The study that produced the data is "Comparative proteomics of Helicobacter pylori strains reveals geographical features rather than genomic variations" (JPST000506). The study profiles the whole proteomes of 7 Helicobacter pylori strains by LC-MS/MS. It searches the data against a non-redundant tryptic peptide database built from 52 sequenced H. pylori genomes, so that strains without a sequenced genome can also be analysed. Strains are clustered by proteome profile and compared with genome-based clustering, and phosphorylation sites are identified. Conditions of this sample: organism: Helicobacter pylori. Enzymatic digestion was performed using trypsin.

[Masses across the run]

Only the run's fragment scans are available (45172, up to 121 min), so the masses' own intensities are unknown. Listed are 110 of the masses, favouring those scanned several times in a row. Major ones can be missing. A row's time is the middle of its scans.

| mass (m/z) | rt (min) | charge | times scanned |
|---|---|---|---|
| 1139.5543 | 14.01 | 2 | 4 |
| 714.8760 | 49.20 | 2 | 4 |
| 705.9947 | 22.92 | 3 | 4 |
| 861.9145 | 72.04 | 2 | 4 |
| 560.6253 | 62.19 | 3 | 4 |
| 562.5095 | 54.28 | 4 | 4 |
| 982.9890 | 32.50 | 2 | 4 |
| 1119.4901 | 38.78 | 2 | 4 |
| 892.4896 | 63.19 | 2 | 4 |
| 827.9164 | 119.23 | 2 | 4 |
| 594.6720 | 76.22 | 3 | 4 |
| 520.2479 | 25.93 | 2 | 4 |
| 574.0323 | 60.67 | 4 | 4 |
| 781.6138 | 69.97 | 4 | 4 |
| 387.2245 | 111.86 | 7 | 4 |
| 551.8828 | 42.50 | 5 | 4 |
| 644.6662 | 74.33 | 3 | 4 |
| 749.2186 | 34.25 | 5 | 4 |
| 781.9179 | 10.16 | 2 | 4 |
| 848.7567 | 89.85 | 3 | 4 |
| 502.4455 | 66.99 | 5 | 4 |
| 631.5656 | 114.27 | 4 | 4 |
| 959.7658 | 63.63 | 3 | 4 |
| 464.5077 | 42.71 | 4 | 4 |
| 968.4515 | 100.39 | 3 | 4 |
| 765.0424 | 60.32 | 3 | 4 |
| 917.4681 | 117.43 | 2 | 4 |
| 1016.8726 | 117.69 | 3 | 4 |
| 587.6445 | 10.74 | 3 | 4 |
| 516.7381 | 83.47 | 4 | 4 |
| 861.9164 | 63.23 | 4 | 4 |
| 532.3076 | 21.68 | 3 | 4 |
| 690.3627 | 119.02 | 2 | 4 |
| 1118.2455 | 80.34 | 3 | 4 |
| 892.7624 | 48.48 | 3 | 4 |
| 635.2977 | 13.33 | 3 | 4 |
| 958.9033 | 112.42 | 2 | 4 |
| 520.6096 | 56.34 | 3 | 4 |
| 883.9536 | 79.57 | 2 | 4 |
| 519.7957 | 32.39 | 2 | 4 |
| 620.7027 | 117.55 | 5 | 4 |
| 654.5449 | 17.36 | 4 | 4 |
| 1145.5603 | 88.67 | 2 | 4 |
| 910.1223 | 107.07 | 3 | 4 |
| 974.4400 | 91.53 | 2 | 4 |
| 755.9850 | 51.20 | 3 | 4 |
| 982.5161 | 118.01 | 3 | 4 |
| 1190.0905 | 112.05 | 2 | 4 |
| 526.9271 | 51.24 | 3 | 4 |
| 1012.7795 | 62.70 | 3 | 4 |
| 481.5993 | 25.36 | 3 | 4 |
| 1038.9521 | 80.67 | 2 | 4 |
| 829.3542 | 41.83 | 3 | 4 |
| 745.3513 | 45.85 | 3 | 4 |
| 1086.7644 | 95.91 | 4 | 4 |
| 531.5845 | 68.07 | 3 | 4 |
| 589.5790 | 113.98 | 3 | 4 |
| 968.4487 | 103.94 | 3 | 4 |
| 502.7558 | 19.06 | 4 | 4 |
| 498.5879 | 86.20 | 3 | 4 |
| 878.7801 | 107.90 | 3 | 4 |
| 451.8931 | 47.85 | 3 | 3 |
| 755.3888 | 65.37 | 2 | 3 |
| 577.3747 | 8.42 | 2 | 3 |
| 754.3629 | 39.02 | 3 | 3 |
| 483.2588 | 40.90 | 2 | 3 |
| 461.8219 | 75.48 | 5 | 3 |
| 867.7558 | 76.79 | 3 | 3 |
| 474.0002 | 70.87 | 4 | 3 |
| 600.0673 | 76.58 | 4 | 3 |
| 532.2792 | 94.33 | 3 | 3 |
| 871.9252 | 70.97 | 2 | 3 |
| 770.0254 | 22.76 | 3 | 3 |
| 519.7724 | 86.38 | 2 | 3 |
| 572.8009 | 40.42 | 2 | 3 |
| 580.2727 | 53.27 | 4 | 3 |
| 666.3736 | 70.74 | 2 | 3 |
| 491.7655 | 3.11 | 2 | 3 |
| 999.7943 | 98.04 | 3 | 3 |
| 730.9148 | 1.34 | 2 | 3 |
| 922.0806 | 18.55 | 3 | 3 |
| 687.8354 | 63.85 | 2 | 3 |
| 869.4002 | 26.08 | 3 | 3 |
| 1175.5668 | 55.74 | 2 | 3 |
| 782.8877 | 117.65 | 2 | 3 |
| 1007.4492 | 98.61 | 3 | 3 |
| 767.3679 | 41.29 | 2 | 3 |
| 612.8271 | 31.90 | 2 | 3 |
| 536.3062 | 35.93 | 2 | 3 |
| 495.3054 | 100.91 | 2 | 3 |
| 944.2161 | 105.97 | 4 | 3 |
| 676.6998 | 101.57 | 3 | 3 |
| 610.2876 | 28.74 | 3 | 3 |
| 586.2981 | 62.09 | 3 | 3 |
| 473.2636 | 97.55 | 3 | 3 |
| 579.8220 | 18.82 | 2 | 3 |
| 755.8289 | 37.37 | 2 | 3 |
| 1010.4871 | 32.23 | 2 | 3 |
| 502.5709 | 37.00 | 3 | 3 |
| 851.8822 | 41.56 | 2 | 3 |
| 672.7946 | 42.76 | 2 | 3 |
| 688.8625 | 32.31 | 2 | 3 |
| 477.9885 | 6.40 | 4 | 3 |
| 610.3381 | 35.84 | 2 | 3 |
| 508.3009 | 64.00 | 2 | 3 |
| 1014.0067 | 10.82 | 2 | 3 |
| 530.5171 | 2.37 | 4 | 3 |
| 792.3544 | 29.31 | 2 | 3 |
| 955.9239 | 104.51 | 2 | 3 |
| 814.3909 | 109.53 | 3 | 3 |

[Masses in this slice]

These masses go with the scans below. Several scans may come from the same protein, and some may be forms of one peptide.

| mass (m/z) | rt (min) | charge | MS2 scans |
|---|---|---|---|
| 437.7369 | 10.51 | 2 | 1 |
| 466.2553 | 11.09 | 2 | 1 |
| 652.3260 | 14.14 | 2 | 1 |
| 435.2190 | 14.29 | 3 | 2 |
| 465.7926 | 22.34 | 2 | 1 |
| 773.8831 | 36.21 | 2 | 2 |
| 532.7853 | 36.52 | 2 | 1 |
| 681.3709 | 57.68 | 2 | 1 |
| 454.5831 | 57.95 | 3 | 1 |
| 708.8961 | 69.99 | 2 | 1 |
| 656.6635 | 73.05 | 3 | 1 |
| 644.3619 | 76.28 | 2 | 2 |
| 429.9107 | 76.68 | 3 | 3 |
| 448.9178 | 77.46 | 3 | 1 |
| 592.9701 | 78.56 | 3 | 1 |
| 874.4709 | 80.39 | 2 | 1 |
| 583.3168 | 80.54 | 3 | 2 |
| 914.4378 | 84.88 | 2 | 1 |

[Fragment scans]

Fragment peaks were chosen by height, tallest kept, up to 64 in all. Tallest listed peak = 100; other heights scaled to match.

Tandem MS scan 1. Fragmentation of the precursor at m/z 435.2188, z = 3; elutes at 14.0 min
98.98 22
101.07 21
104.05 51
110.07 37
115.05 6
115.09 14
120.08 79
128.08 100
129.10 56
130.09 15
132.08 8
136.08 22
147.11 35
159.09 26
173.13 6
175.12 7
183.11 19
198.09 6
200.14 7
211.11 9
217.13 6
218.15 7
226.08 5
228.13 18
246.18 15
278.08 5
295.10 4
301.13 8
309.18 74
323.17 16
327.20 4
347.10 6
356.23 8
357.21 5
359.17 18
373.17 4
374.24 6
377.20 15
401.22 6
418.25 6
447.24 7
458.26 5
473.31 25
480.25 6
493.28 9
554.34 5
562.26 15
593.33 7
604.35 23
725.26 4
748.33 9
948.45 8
Interpreted peaks:
immonium Q	101.07
immonium H	110.07
y1-H2O	129.10
y1-NH3	130.09
immonium Y	136.08
y1	147.11
immonium W	159.09
a2	200.14
b2-NH3	211.11
b2	228.13
y3	447.24
y4	562.26
y5	748.33
y7	948.45
Putative peptide: LNQSLWDHYK
Estimated probability: 0.99
Runners-up: none
Protein: Probable chromosome-partitioning protein ParB (parB, O25758)

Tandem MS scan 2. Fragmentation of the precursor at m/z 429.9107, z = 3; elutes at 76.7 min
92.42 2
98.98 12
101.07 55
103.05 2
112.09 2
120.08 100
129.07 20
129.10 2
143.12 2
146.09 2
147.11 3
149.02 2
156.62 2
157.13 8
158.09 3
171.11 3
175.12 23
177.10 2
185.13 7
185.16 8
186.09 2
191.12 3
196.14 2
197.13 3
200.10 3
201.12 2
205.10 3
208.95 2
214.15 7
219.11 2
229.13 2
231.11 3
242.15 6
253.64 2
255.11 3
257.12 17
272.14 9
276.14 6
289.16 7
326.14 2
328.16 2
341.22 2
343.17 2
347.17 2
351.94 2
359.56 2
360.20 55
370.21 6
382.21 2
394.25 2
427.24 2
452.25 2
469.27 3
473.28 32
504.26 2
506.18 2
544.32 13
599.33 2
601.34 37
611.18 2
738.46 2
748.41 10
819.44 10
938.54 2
Interpreted peaks:
a2	101.07
immonium R-NH3	112.09
immonium F	120.08
b2	129.07
VA-CO internal	143.12
AL-CO internal	157.13
y1-NH3	158.09
VA internal	171.11
y1	175.12
FG-CO internal	177.10
AL internal	185.13
AN internal	186.09
AF-CO internal	191.12
AQ internal	200.10
FG internal	205.10
QI-CO internal	214.15
AF internal	219.11
a3	229.13
QI internal	242.15
b3	257.12
y2-NH3	272.14
AFG internal	276.14
y2	289.16
QIV internal	341.22
y3-NH3	343.17
AFGA internal	347.17
y3	360.20
b4	370.21
b5-NH3	452.25
b5	469.27
y4	473.28
y5	544.32
y6	601.34
y7	748.41
y8	819.44
Putative peptide: GAQIVAFGALANR
Estimated probability: 0.99
Runners-up: none
Protein: Orotate phosphoribosyltransferase (pyrE, A0A1A9HBE0)

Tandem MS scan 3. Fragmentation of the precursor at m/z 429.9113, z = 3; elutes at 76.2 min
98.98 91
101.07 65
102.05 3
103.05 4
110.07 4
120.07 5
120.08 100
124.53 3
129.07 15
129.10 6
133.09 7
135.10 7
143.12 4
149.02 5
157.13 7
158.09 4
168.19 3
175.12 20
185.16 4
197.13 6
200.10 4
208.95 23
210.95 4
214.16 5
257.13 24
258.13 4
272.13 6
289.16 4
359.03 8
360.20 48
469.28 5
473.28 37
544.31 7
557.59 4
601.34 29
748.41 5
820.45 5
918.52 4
Same precursor as scan 2. Shared peaks include that scan's b5, y1, y2, y3, y4, y5, y6 and y7.
Interpreted peaks:
a2	101.07
immonium F	120.08
b2	129.07
y1-NH3	158.09
y1	175.12
AQ internal	200.10
b3	257.13
y2-NH3	272.13
y2	289.16
y3	360.20
b5	469.28
y4	473.28
y5	544.31
y6	601.34
y7	748.41
y9	918.52
Putative peptide: GAQIVAFGALANR
Estimated probability: 0.99
Runners-up: none
Protein: Orotate phosphoribosyltransferase (pyrE, A0A1A9HBE0)

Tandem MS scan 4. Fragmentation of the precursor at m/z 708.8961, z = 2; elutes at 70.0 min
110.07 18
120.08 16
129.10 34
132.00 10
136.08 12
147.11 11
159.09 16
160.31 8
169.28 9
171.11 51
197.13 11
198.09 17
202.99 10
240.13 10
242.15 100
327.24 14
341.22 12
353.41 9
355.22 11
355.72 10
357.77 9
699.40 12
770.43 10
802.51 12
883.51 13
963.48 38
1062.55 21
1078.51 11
Interpreted peaks:
immonium F	120.08
y1-H2O	129.10
y1	147.11
b2	171.11
b3	242.15
GAIV internal	341.22
y8	963.48
y9	1062.55
Putative peptide: LGAIVFQNANELK
Estimated probability: 0.90
Runners-up: none
Protein: Dephospho-CoA kinase (coaE, Q9ZL12)

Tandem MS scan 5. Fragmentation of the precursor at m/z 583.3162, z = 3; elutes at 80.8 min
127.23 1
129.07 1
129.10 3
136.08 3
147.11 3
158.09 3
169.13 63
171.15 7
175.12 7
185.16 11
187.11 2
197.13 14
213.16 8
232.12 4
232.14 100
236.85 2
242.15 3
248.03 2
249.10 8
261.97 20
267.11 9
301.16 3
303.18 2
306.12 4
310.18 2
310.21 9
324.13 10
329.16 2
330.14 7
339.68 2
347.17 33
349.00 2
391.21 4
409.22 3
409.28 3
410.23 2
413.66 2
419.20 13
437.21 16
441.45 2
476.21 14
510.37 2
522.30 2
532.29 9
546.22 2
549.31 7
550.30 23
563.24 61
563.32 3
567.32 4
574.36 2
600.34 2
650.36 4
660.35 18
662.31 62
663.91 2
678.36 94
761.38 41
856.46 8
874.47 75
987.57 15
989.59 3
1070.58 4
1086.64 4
Interpreted peaks:
y1-NH3	158.09
PV-CO internal	169.13
y1	175.12
VL-CO internal	185.16
VS internal	187.11
PV internal	197.13
VL internal	213.16
y2	232.14
LQ internal	242.15
b2-H2O	249.10
b2	267.11
b3-H2O	306.12
PVL internal	310.21
b3	324.13
y3-H2O	329.16
y3-NH3	330.14
b6²⁺	339.68
y3	347.17
a4	409.22
PVLV internal	409.28
b4-H2O	419.20
b4	437.21
y4	476.21
a5	522.30
b5-H2O	532.29
y5-NH3	546.22
b5	550.30
y5	563.24
a6	650.36
b6-H2O	660.35
y6	662.31
b6	678.36
y7	761.38
prec²⁺	874.47
b9	987.57
y10	1070.58
b10	1086.64
Putative peptide: EHGLLQPVLVVSEN[+0.9840]GR
Estimated probability: 0.99
Runners-up: none
Protein: Probable chromosome-partitioning protein ParB (parB, O25758)

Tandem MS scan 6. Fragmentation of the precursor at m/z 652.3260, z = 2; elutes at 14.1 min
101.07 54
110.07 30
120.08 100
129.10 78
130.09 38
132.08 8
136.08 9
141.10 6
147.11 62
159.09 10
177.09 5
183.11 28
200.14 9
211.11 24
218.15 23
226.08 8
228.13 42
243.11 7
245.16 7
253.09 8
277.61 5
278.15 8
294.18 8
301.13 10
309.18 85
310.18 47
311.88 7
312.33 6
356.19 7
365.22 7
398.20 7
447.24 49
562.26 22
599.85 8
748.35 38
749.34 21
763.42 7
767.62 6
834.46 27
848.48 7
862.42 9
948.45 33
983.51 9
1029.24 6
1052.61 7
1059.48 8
Same neutral mass as scan 1, at another charge and at about the same time. Shared peaks include scan 1's b2, y1, y3, y4, y5 and y7.
Interpreted peaks:
immonium Q	101.07
immonium H	110.07
y1-H2O	129.10
y1-NH3	130.09
immonium Y	136.08
y1	147.11
immonium W	159.09
a2	200.14
b2-NH3	211.11
b2	228.13
NQ internal	243.11
DH internal	253.09
HY internal	301.13
y2	310.18
b3	356.19
y3	447.24
y4	562.26
y5	748.35
y7	948.45
y8-NH3	1059.48
Putative peptide: LNQSLWDHYK
Estimated probability: 0.99
Runners-up: none
Protein: Probable chromosome-partitioning protein ParB (parB, O25758)

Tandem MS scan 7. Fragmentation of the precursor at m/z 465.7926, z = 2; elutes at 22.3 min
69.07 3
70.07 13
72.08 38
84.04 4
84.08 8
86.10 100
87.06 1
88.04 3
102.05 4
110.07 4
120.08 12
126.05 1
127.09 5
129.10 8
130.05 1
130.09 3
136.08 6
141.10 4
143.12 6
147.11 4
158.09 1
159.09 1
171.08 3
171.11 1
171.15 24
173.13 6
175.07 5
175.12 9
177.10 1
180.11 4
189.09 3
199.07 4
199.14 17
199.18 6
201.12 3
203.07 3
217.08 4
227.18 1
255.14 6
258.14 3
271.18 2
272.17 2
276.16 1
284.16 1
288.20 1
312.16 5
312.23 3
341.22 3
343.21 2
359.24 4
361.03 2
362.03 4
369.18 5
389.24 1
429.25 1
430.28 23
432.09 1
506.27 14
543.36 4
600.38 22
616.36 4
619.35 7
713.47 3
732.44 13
Interpreted peaks:
immonium P	70.07
immonium V	72.08
immonium L/I	86.10
immonium Y	136.08
y1-NH3	158.09
a2	171.15
y1	175.12
b2	199.14
LI-CO internal	199.18
LI internal	227.18
y2-NH3	255.14
y2	272.17
b3	312.23
y3	343.21
y4	506.27
y5	619.35
y6	732.44
Putative peptide: VVLIYAPR
Estimated probability: 0.99
Runners-up: none
Protein: Dephospho-CoA kinase (coaE, Q9ZL12)
Likely also present: ESIGIAALR [z=2] - b2 217.08, y2 288.20, y3 359.24, y4 430.28, y6 600.38, y7 713.47

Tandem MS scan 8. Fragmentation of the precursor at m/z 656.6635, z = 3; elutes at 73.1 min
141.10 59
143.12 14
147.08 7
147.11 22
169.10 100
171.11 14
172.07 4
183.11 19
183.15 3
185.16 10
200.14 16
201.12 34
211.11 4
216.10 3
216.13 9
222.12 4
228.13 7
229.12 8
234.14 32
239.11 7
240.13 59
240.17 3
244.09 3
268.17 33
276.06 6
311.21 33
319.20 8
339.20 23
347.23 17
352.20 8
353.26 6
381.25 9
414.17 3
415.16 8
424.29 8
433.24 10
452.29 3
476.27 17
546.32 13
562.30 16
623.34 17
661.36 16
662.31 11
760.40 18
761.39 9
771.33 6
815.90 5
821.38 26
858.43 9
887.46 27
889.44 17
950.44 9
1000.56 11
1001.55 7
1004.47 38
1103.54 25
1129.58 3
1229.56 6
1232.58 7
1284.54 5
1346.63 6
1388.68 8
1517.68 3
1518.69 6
Interpreted peaks:
y1	147.11
y2-H2O	200.14
a2	201.12
b2-H2O	211.11
b2	229.12
y3	319.20
LTH internal	352.20
y4	433.24
y5	546.32
b5-H2O	562.30
y6	661.36
y7	821.38
b8-H2O	887.46
y8	950.44
b9-H2O	1000.56
b10-H2O	1129.58
y12	1388.68
Putative peptide: EVLTHPIDLEC[+57.0215]DLNTAK
Estimated probability: 0.99
Runners-up: none
Protein: L-seryl-tRNA(Sec) selenium transferase (selA, A0A7K1NZG4)
Likely also present: APAVLGNNEVDEHFELSK [z=3] - b2 169.10, y2 234.14, b3 240.13, b4 339.20, y3 347.23, b5 452.29, y4 476.27, y5 623.34, y6 760.40, y7 889.44, y8 1004.47, y9 1103.54, y10 1232.58, b13 1346.63, y13 1517.68

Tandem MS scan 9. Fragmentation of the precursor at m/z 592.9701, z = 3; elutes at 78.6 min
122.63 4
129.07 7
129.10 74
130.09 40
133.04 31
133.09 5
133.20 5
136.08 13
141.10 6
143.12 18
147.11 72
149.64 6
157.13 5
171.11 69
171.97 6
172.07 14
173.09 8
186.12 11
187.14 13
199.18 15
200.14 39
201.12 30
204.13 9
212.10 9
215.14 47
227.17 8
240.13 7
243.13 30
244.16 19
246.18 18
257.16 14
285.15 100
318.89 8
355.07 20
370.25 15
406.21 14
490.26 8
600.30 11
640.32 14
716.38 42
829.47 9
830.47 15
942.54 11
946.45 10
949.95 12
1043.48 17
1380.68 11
Interpreted peaks:
y1-H2O	129.10
y1-NH3	130.09
immonium C(cam)	133.04
a2	143.12
y1	147.11
b2	171.11
y2	246.18
a3	257.16
b3	285.15
y3	406.21
y5	640.32
Putative peptide: IGNLPDRELESFC[+57.0215]VK
Estimated probability: 0.90
Runners-up: none
Protein: L-seryl-tRNA(Sec) selenium transferase (selA, A0A7K1NZG4)

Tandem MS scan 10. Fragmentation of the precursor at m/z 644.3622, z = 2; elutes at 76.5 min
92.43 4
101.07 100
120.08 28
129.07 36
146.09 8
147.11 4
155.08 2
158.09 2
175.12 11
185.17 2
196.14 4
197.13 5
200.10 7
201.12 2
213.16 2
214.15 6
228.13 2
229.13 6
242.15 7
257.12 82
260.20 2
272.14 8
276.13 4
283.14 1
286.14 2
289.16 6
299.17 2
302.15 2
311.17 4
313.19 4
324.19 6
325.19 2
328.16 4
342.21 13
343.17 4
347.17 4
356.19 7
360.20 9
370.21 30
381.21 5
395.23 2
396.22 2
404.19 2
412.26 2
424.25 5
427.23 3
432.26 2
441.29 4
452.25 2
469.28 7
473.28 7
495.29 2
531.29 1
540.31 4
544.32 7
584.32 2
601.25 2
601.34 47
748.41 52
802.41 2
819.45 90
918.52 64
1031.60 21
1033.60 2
Same neutral mass as scan 2, at another charge and at about the same time. Shared peaks include that scan's y1, y2, y3, y4, y5, y6, y7 and y8.
Interpreted peaks:
a2	101.07
immonium F	120.08
b2	129.07
y1-NH3	158.09
y1	175.12
IV-CO internal	185.17
AQ internal	200.10
IV internal	213.16
QI-CO internal	214.15
a3	229.13
QI internal	242.15
b3	257.12
y2-NH3	272.14
AFG internal	276.13
y2	289.16
LAN internal	299.17
AQI internal	313.19
a4	342.21
y3-NH3	343.17
AFGA internal	347.17
y3	360.20
b4	370.21
AQIV internal	412.26
b5-NH3	452.25
b5	469.28
y4	473.28
b6	540.31
y5	544.32
y6-NH3	584.32
y6	601.34
y7	748.41
y8	819.45
y9	918.52
y10	1031.60
Putative peptide: GAQIVAFGALANR
Estimated probability: 0.99
Runners-up: none
Protein: Orotate phosphoribosyltransferase (pyrE, A0A1A9HBE0)

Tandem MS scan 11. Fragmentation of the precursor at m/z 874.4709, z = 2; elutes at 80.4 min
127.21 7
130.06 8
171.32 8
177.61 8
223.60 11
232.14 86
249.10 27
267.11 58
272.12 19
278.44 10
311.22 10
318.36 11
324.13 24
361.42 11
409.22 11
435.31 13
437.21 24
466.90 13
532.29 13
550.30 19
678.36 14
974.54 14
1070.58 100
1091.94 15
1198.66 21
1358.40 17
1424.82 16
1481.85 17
Same neutral mass as scan 5, at another charge and at about the same time. The peaks in common include that scan's b2, b3, b4, b5, b6, y2 and y10.
Interpreted peaks:
y2	232.14
b2-H2O	249.10
b2	267.11
b3	324.13
a4	409.22
b4	437.21
b5-H2O	532.29
b5	550.30
b6	678.36
y10	1070.58
y11	1198.66
y13	1424.82
y14	1481.85
Putative peptide: EHGLLQPVLVVSEN[+0.9840]GR
Estimated probability: 0.90
Runners-up: none
Protein: Probable chromosome-partitioning protein ParB (parB, O25758)

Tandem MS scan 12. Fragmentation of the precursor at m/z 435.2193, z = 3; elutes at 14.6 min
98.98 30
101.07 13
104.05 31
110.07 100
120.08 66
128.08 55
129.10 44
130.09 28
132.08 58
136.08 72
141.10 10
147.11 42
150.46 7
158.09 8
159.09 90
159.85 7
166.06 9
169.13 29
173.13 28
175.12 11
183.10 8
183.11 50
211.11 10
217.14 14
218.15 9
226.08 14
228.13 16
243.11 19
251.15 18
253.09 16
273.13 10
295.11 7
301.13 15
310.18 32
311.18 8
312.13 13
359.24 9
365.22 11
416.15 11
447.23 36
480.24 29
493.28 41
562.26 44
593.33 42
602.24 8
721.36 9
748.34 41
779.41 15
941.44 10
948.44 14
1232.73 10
The same neutral mass as scan 6, in a different charge state and at about the same time. Shared peaks include that scan's b2, y1, y2, y3, y4 and y5.
Interpreted peaks:
immonium Q	101.07
immonium H	110.07
y1-H2O	129.10
y1-NH3	130.09
immonium Y	136.08
y1	147.11
immonium W	159.09
b2-NH3	211.11
b2	228.13
y2	310.18
DHY internal	416.15
y3	447.23
y4	562.26
y5	748.34
Putative peptide: LNQSLWDHYK
Estimated probability: 0.99
Runners-up: none
Protein: Probable chromosome-partitioning protein ParB (parB, O25758)

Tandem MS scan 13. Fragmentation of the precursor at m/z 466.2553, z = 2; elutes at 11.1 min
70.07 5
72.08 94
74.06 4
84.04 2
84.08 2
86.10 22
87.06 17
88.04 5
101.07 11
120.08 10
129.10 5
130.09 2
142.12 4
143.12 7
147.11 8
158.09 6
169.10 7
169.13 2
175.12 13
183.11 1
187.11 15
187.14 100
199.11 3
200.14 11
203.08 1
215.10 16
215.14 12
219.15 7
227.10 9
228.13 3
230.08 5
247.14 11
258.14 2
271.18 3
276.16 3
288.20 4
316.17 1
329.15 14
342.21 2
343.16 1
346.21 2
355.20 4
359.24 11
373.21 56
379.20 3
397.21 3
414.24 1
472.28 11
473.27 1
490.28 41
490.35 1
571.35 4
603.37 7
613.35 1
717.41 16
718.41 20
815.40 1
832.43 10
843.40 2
Interpreted peaks:
immonium V	72.08
immonium L/I	86.10
immonium N	87.06
immonium D	88.04
y1-NH3	158.09
y1	175.12
a2	187.11
NI-CO internal	200.14
MA internal	203.08
b2	215.10
NI internal	228.13
DN internal	230.08
y2-NH3	271.18
y2	288.20
IMA internal	316.17
b3	329.15
y3-NH3	342.21
DNI internal	343.16
y3	359.24
y4	490.28
y5	603.37
y6	717.41
y7-NH3	815.40
y7	832.43
Putative peptide: VDNIMALR
Estimated probability: 0.99
Runners-up: none
Protein: a variant or close relative of Orotate phosphoribosyltransferase (pyrE, A0A1A9HBE0)
Likely also present: TIFVVPEK [z=2] - y1 147.11, b2 215.14, y2 276.16, y3 373.21, y4 472.28, y5 571.35, y6 718.41

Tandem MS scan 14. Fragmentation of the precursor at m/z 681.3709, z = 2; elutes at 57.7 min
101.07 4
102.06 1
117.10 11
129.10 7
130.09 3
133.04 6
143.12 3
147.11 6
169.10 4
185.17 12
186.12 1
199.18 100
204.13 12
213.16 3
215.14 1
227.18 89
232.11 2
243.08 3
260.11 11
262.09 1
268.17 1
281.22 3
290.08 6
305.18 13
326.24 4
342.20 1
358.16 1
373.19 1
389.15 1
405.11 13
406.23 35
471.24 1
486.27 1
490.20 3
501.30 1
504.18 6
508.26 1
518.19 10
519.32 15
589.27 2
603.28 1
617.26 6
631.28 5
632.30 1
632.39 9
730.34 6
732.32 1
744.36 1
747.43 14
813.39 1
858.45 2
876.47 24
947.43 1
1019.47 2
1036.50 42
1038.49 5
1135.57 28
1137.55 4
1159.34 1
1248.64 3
Interpreted peaks:
immonium E	102.06
y1-H2O	129.10
y1-NH3	130.09
immonium C(cam)	133.04
y1	147.11
LV-CO internal	185.17
y2-H2O	186.12
a2	199.18
y2	204.13
LV internal	213.16
IT internal	215.14
b2	227.18
VC[+57.0215]-CO internal	232.11
VC[+57.0215] internal	260.11
C[+57.0215]E-CO internal	262.09
C[+57.0215]E internal	290.08
y3	305.18
b3	326.24
DII internal	342.20
EDI internal	358.16
LVC[+57.0215] internal	373.19
VC[+57.0215]E internal	389.15
C[+57.0215]ED internal	405.11
y4	406.23
EDII internal	471.24
b4	486.27
y5-H2O	501.30
VC[+57.0215]ED internal	504.18
C[+57.0215]EDI internal	518.19
y5	519.32
y6	632.39
b6	730.34
y7	747.43
y8-H2O	858.45
y8	876.47
y9-NH3	1019.47
y9	1036.50
y10	1135.57
Putative peptide: ILVC[+57.0215]EDIITTGK
Estimated probability: 0.99
Runners-up: none
Protein: Orotate phosphoribosyltransferase (pyrE, A0A1A9HBE0)

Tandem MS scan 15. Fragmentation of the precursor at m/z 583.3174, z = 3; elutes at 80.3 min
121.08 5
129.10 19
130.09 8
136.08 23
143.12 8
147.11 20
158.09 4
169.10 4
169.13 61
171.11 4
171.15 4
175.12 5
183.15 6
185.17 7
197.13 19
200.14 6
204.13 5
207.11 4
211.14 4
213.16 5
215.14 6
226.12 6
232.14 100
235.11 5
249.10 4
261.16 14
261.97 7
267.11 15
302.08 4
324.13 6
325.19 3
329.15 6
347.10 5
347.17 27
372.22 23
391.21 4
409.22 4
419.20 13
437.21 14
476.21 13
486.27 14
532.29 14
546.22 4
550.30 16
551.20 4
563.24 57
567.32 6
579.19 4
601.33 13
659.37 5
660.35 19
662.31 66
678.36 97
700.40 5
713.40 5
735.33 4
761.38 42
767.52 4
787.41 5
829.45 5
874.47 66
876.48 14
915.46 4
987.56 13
The same neutral mass as scan 11, at another charge and at about the same time. Shared peaks include that scan's b2, b3, b4, b5, b6 and y2.
Interpreted peaks:
GL-CO internal	143.12
y1-NH3	158.09
PV-CO internal	169.13
GL internal	171.11
y1	175.12
VL-CO internal	185.17
PV internal	197.13
VL internal	213.16
QP internal	226.12
y2	232.14
b2-H2O	249.10
b2	267.11
b3	324.13
QPV internal	325.19
y3-H2O	329.15
y3	347.17
a4	409.22
b4-H2O	419.20
b4	437.21
y4	476.21
b5-H2O	532.29
y5-NH3	546.22
b5	550.30
y5	563.24
y6	662.31
b6	678.36
y7	761.38
b15²⁺	787.41
b8	874.47
b9	987.56
Putative peptide: EHGLLQPVLVVSEN[+0.9840]GR
Estimated probability: 0.99
Runners-up: none
Protein: Probable chromosome-partitioning protein ParB (parB, O25758)

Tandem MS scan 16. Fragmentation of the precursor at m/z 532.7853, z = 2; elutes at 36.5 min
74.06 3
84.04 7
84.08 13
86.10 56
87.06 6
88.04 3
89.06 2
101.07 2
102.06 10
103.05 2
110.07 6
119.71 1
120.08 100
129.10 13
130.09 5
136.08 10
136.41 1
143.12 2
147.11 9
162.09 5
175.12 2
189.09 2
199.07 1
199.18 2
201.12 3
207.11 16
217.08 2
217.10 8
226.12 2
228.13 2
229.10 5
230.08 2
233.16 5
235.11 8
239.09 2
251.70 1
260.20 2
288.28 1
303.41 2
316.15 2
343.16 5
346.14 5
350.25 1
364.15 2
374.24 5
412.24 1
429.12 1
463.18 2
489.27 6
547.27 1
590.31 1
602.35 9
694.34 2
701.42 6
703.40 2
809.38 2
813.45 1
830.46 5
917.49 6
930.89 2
Interpreted peaks:
immonium E-H2O	84.04
immonium K-NH3	84.08
immonium L/I	86.10
immonium N	87.06
immonium D	88.04
immonium E	102.06
immonium F	120.08
y1-H2O	129.10
y1-NH3	130.09
y1	147.11
SE-CO internal	189.09
SE-H2O internal	199.07
a2	207.11
SE internal	217.08
b2-H2O	217.10
NL internal	228.13
DN internal	230.08
b2	235.11
y2	260.20
SEV internal	316.15
LDN internal	343.16
b3-H2O	346.14
b3	364.15
y3	374.24
y4	489.27
y5	602.35
y6	701.42
y7	830.46
y8	917.49
Putative peptide: FSEVLDNLK
Estimated probability: 0.99
Runners-up: none
Protein: Type VII secretion protein (B0X56_08630, A0ABD6QUT4)

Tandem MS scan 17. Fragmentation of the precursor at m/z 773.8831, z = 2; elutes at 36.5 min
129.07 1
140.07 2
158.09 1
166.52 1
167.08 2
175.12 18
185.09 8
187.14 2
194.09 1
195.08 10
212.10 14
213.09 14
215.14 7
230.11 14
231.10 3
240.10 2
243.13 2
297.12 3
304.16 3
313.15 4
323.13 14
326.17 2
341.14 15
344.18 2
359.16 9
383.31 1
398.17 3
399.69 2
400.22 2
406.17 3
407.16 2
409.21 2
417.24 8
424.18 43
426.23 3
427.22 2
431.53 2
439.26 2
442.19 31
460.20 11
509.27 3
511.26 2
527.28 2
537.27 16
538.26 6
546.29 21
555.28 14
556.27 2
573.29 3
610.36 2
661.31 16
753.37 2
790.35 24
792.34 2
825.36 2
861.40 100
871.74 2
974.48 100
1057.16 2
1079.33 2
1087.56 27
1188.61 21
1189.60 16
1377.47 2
Interpreted peaks:
y1-NH3	158.09
y1	175.12
TL-CO internal	187.14
TQ-H2O internal	212.10
b2-H2O	213.09
TL internal	215.14
TQ internal	230.11
b2	231.10
EL internal	243.13
y2	304.16
b3-H2O	341.14
b3	359.16
y3-NH3	400.22
y3	417.24
b4-H2O	442.19
b4	460.20
y4	546.29
b5-H2O	555.28
b5	573.29
y5	661.31
y6	790.35
y7	861.40
y8	974.48
y9	1087.56
y10	1188.61
Putative peptide: ETQTLIAEDELER
Estimated probability: 0.99
Runners-up: none
Protein: a variant or close relative of Probable chromosome-partitioning protein ParB (parB, O25758)

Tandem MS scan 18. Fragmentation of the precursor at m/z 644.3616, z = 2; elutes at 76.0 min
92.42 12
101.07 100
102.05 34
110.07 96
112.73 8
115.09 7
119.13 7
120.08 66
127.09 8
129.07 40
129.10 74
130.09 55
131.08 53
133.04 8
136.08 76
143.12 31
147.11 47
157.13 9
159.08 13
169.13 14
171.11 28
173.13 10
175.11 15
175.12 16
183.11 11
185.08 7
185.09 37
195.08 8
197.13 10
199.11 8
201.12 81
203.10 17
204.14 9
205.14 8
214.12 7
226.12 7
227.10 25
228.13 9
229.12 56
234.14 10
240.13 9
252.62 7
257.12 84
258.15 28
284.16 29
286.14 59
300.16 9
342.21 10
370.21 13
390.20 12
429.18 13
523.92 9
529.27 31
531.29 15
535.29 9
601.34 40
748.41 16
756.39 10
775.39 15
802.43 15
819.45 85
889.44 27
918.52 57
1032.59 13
The same precursor as scan 10. The peaks in common include scan 10's b2, b3, b4, y1, y6, y7, y8 and y9.
Interpreted peaks:
a2	101.07
immonium F	120.08
b2	129.07
y1	175.12
b3	257.12
a4	342.21
b4	370.21
y6	601.34
y7	748.41
y8-NH3	802.43
y8	819.45
y9	918.52
Putative peptide: GAQIVAFGALANR
Estimated probability: 0.99
Runners-up: none
Protein: Orotate phosphoribosyltransferase (pyrE, A0A1A9HBE0)

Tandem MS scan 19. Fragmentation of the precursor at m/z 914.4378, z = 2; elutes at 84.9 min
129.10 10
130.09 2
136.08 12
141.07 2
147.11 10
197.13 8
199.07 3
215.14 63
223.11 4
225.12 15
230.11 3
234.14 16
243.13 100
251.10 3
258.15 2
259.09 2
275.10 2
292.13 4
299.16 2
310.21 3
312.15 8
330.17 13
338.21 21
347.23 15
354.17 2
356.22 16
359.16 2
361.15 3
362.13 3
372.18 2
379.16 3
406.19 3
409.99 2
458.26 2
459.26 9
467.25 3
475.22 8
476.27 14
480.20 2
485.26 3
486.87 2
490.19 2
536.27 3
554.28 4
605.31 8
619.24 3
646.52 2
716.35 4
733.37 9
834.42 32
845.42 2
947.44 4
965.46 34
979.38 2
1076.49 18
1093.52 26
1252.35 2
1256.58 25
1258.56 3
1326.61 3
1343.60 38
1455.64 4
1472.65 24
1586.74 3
Interpreted peaks:
y1-H2O	129.10
y1-NH3	130.09
immonium Y	136.08
y1	147.11
a2	215.14
SY-CO internal	223.11
b2-H2O	225.12
TQ internal	230.11
y2	234.14
b2	243.13
SY internal	251.10
EE internal	259.09
YQ internal	292.13
LES-H2O internal	312.15
LES internal	330.17
b3-H2O	338.21
y3	347.23
EEL-H2O internal	354.17
b3	356.22
TQE internal	359.16
SYQ-H2O internal	361.15
EEL internal	372.18
SYQ internal	379.16
y4-H2O	458.26
b4-H2O	467.25
y4	476.27
b4	485.26
MTQE internal	490.19
b5-H2O	554.28
y5	605.31
y6-NH3	716.35
y6	733.37
y7	834.42
y8-H2O	947.44
y8	965.46
y9-NH3	1076.49
y9	1093.52
y10	1256.58
y11	1343.60
y12-NH3	1455.64
y12	1472.65
Putative peptide: ELLESYQMTQEELSK
Estimated probability: 0.99
Runners-up: none
Protein: Probable chromosome-partitioning protein ParB (parB, O25758)

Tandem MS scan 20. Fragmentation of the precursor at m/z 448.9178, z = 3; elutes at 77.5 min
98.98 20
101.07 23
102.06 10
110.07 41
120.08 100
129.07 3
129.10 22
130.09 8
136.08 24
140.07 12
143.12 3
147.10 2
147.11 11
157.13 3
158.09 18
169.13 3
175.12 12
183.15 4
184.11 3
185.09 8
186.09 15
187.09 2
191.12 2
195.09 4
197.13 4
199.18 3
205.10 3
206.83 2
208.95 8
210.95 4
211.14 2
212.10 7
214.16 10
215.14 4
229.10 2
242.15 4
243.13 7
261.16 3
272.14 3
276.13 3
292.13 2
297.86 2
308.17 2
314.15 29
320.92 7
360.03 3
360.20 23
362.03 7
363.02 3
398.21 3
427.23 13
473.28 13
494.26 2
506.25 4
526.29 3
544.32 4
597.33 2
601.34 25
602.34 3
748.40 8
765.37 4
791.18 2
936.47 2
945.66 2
Compared with scan 3, this peptide measures about 57.02 Da heavier. Recurring here: that scan's y1, y3, y4, y5 and y6. Moved by the same mass: scan 3's b2 to 186.09, b3 to 314.15, b5 to 526.29.
Interpreted peaks:
immonium Q	101.07
immonium F	120.08
GA internal	129.07
a2	158.09
y1	175.12
b2	186.09
b2 M+1	187.09
FG internal	205.10
QI-CO internal	214.16
QI internal	242.15
y2-NH3	272.14
AFG internal	276.13
b3	314.15
y3	360.20
b4	427.23
y4	473.28
b5	526.29
y5	544.32
b6	597.33
y6	601.34
Putative peptide: [+57.0215]-GAQIVAFGALANR
Estimated probability: 0.75
Runners-up: none
Protein: Orotate phosphoribosyltransferase (pyrE, A0A1A9HBE0), if the peptide is right

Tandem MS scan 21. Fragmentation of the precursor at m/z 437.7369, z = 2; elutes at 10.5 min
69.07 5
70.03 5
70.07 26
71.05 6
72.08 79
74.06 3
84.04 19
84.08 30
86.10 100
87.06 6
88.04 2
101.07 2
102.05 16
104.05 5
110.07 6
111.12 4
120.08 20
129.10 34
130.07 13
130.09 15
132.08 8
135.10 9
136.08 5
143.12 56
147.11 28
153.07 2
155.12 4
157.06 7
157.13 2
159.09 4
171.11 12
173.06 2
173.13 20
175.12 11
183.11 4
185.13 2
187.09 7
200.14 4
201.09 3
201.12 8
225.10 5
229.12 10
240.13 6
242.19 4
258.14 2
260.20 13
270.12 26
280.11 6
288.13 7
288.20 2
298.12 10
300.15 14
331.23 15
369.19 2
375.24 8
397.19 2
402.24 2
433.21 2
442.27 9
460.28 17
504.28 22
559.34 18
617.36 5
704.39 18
Interpreted peaks:
immonium V	72.08
immonium E-H2O	84.04
immonium K-NH3	84.08
immonium L/I	86.10
a1	102.05
y1-H2O	129.10
y1-NH3	130.09
y1	147.11
AL-CO internal	157.13
immonium W	159.09
AL internal	185.13
EA internal	201.09
VE-CO internal	201.12
VE internal	229.12
y2-H2O	242.19
y2	260.20
a2	288.13
b2-H2O	298.12
VEA internal	300.15
y3	331.23
b3-H2O	397.19
y4-H2O	442.27
y4	460.28
y5	559.34
Putative peptide: EWVEALK
Estimated probability: 0.95
Runners-up: none
Protein: L-seryl-tRNA(Sec) selenium transferase (selA, A0A7K1NZG4)

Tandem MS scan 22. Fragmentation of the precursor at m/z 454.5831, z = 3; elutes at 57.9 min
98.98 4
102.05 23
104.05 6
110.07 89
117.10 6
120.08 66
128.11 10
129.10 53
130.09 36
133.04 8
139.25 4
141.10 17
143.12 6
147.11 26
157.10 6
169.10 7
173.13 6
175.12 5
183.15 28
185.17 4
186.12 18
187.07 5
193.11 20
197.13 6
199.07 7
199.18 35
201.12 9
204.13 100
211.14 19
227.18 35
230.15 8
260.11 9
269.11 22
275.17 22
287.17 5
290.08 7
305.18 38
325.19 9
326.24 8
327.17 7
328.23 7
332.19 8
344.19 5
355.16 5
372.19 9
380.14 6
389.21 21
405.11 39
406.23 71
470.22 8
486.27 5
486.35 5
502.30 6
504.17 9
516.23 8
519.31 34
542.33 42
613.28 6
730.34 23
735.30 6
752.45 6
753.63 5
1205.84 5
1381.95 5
Same neutral mass as scan 14, at another charge and at about the same time. Shared peaks include that scan's b3, b4, b6, y1, y2, y3, y4 and y5.
Interpreted peaks:
immonium E	102.05
y1-H2O	129.10
y1-NH3	130.09
immonium C(cam)	133.04
y1	147.11
y2-H2O	186.12
a2	199.18
y2	204.13
b2	227.18
y3-H2O	287.17
y3	305.18
b3	326.24
y4	406.23
b4	486.27
VC[+57.0215]ED internal	504.17
y5	519.31
b6	730.34
Putative peptide: ILVC[+57.0215]EDIITTGK
Estimated probability: 0.99
Runners-up: none
Protein: Orotate phosphoribosyltransferase (pyrE, A0A1A9HBE0)

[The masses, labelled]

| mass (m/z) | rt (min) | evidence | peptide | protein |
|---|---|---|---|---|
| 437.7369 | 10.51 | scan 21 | EWVEALK | selA |
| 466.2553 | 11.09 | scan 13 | VDNIMALR | a variant or close relative of pyrE |
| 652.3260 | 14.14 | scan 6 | LNQSLWDHYK | parB |
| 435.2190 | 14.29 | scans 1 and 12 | LNQSLWDHYK | parB |
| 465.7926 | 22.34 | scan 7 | VVLIYAPR | coaE |
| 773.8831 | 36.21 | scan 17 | ETQTLIAEDELER | a variant or close relative of parB |
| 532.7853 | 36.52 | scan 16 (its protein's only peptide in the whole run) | FSEVLDNLK | Type VII secretion protein (A0ABD6QUT4) (rests on one peptide) |
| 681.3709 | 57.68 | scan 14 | ILVC[+57.0215]EDIITTGK | pyrE |
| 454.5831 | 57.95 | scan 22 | ILVC[+57.0215]EDIITTGK | pyrE |
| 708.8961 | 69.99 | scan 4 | LGAIVFQNANELK | coaE |
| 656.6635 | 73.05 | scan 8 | EVLTHPIDLEC[+57.0215]DLNTAK | selA |
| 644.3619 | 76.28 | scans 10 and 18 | GAQIVAFGALANR | pyrE |
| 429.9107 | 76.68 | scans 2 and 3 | GAQIVAFGALANR | pyrE |
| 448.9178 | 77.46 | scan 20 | [+57.0215]-GAQIVAFGALANR (uncertain) | pyrE, if the peptide is right |
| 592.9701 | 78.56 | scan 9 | IGNLPDRELESFC[+57.0215]VK | selA |
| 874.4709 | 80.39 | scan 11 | EHGLLQPVLVVSEN[+0.9840]GR | parB |
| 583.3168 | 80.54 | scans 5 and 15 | EHGLLQPVLVVSEN[+0.9840]GR | parB |
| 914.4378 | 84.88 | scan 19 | ELLESYQMTQEELSK | parB |

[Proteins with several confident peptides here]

- Scans 1, 5, 6, 11, 12, 15, 17 and 19: 4 peptides of Probable chromosome-partitioning protein ParB (parB, O25758) or of its close relatives.
- Scans 2, 3, 10, 13, 14, 18 and 22: 3 peptides of Orotate phosphoribosyltransferase (pyrE, A0A1A9HBE0) or of its close relatives. Scan 20 may belong here too.
- Scans 4 and 7: 2 peptides of Dephospho-CoA kinase (coaE, Q9ZL12). These scans cover residues 68-80 and 129-136 of its 196 residues.
- Scans 8, 9 and 21: 3 peptides of L-seryl-tRNA(Sec) selenium transferase (selA, A0A7K1NZG4). These scans cover residues 51-67, 236-242 and 314-328 of its 386 residues.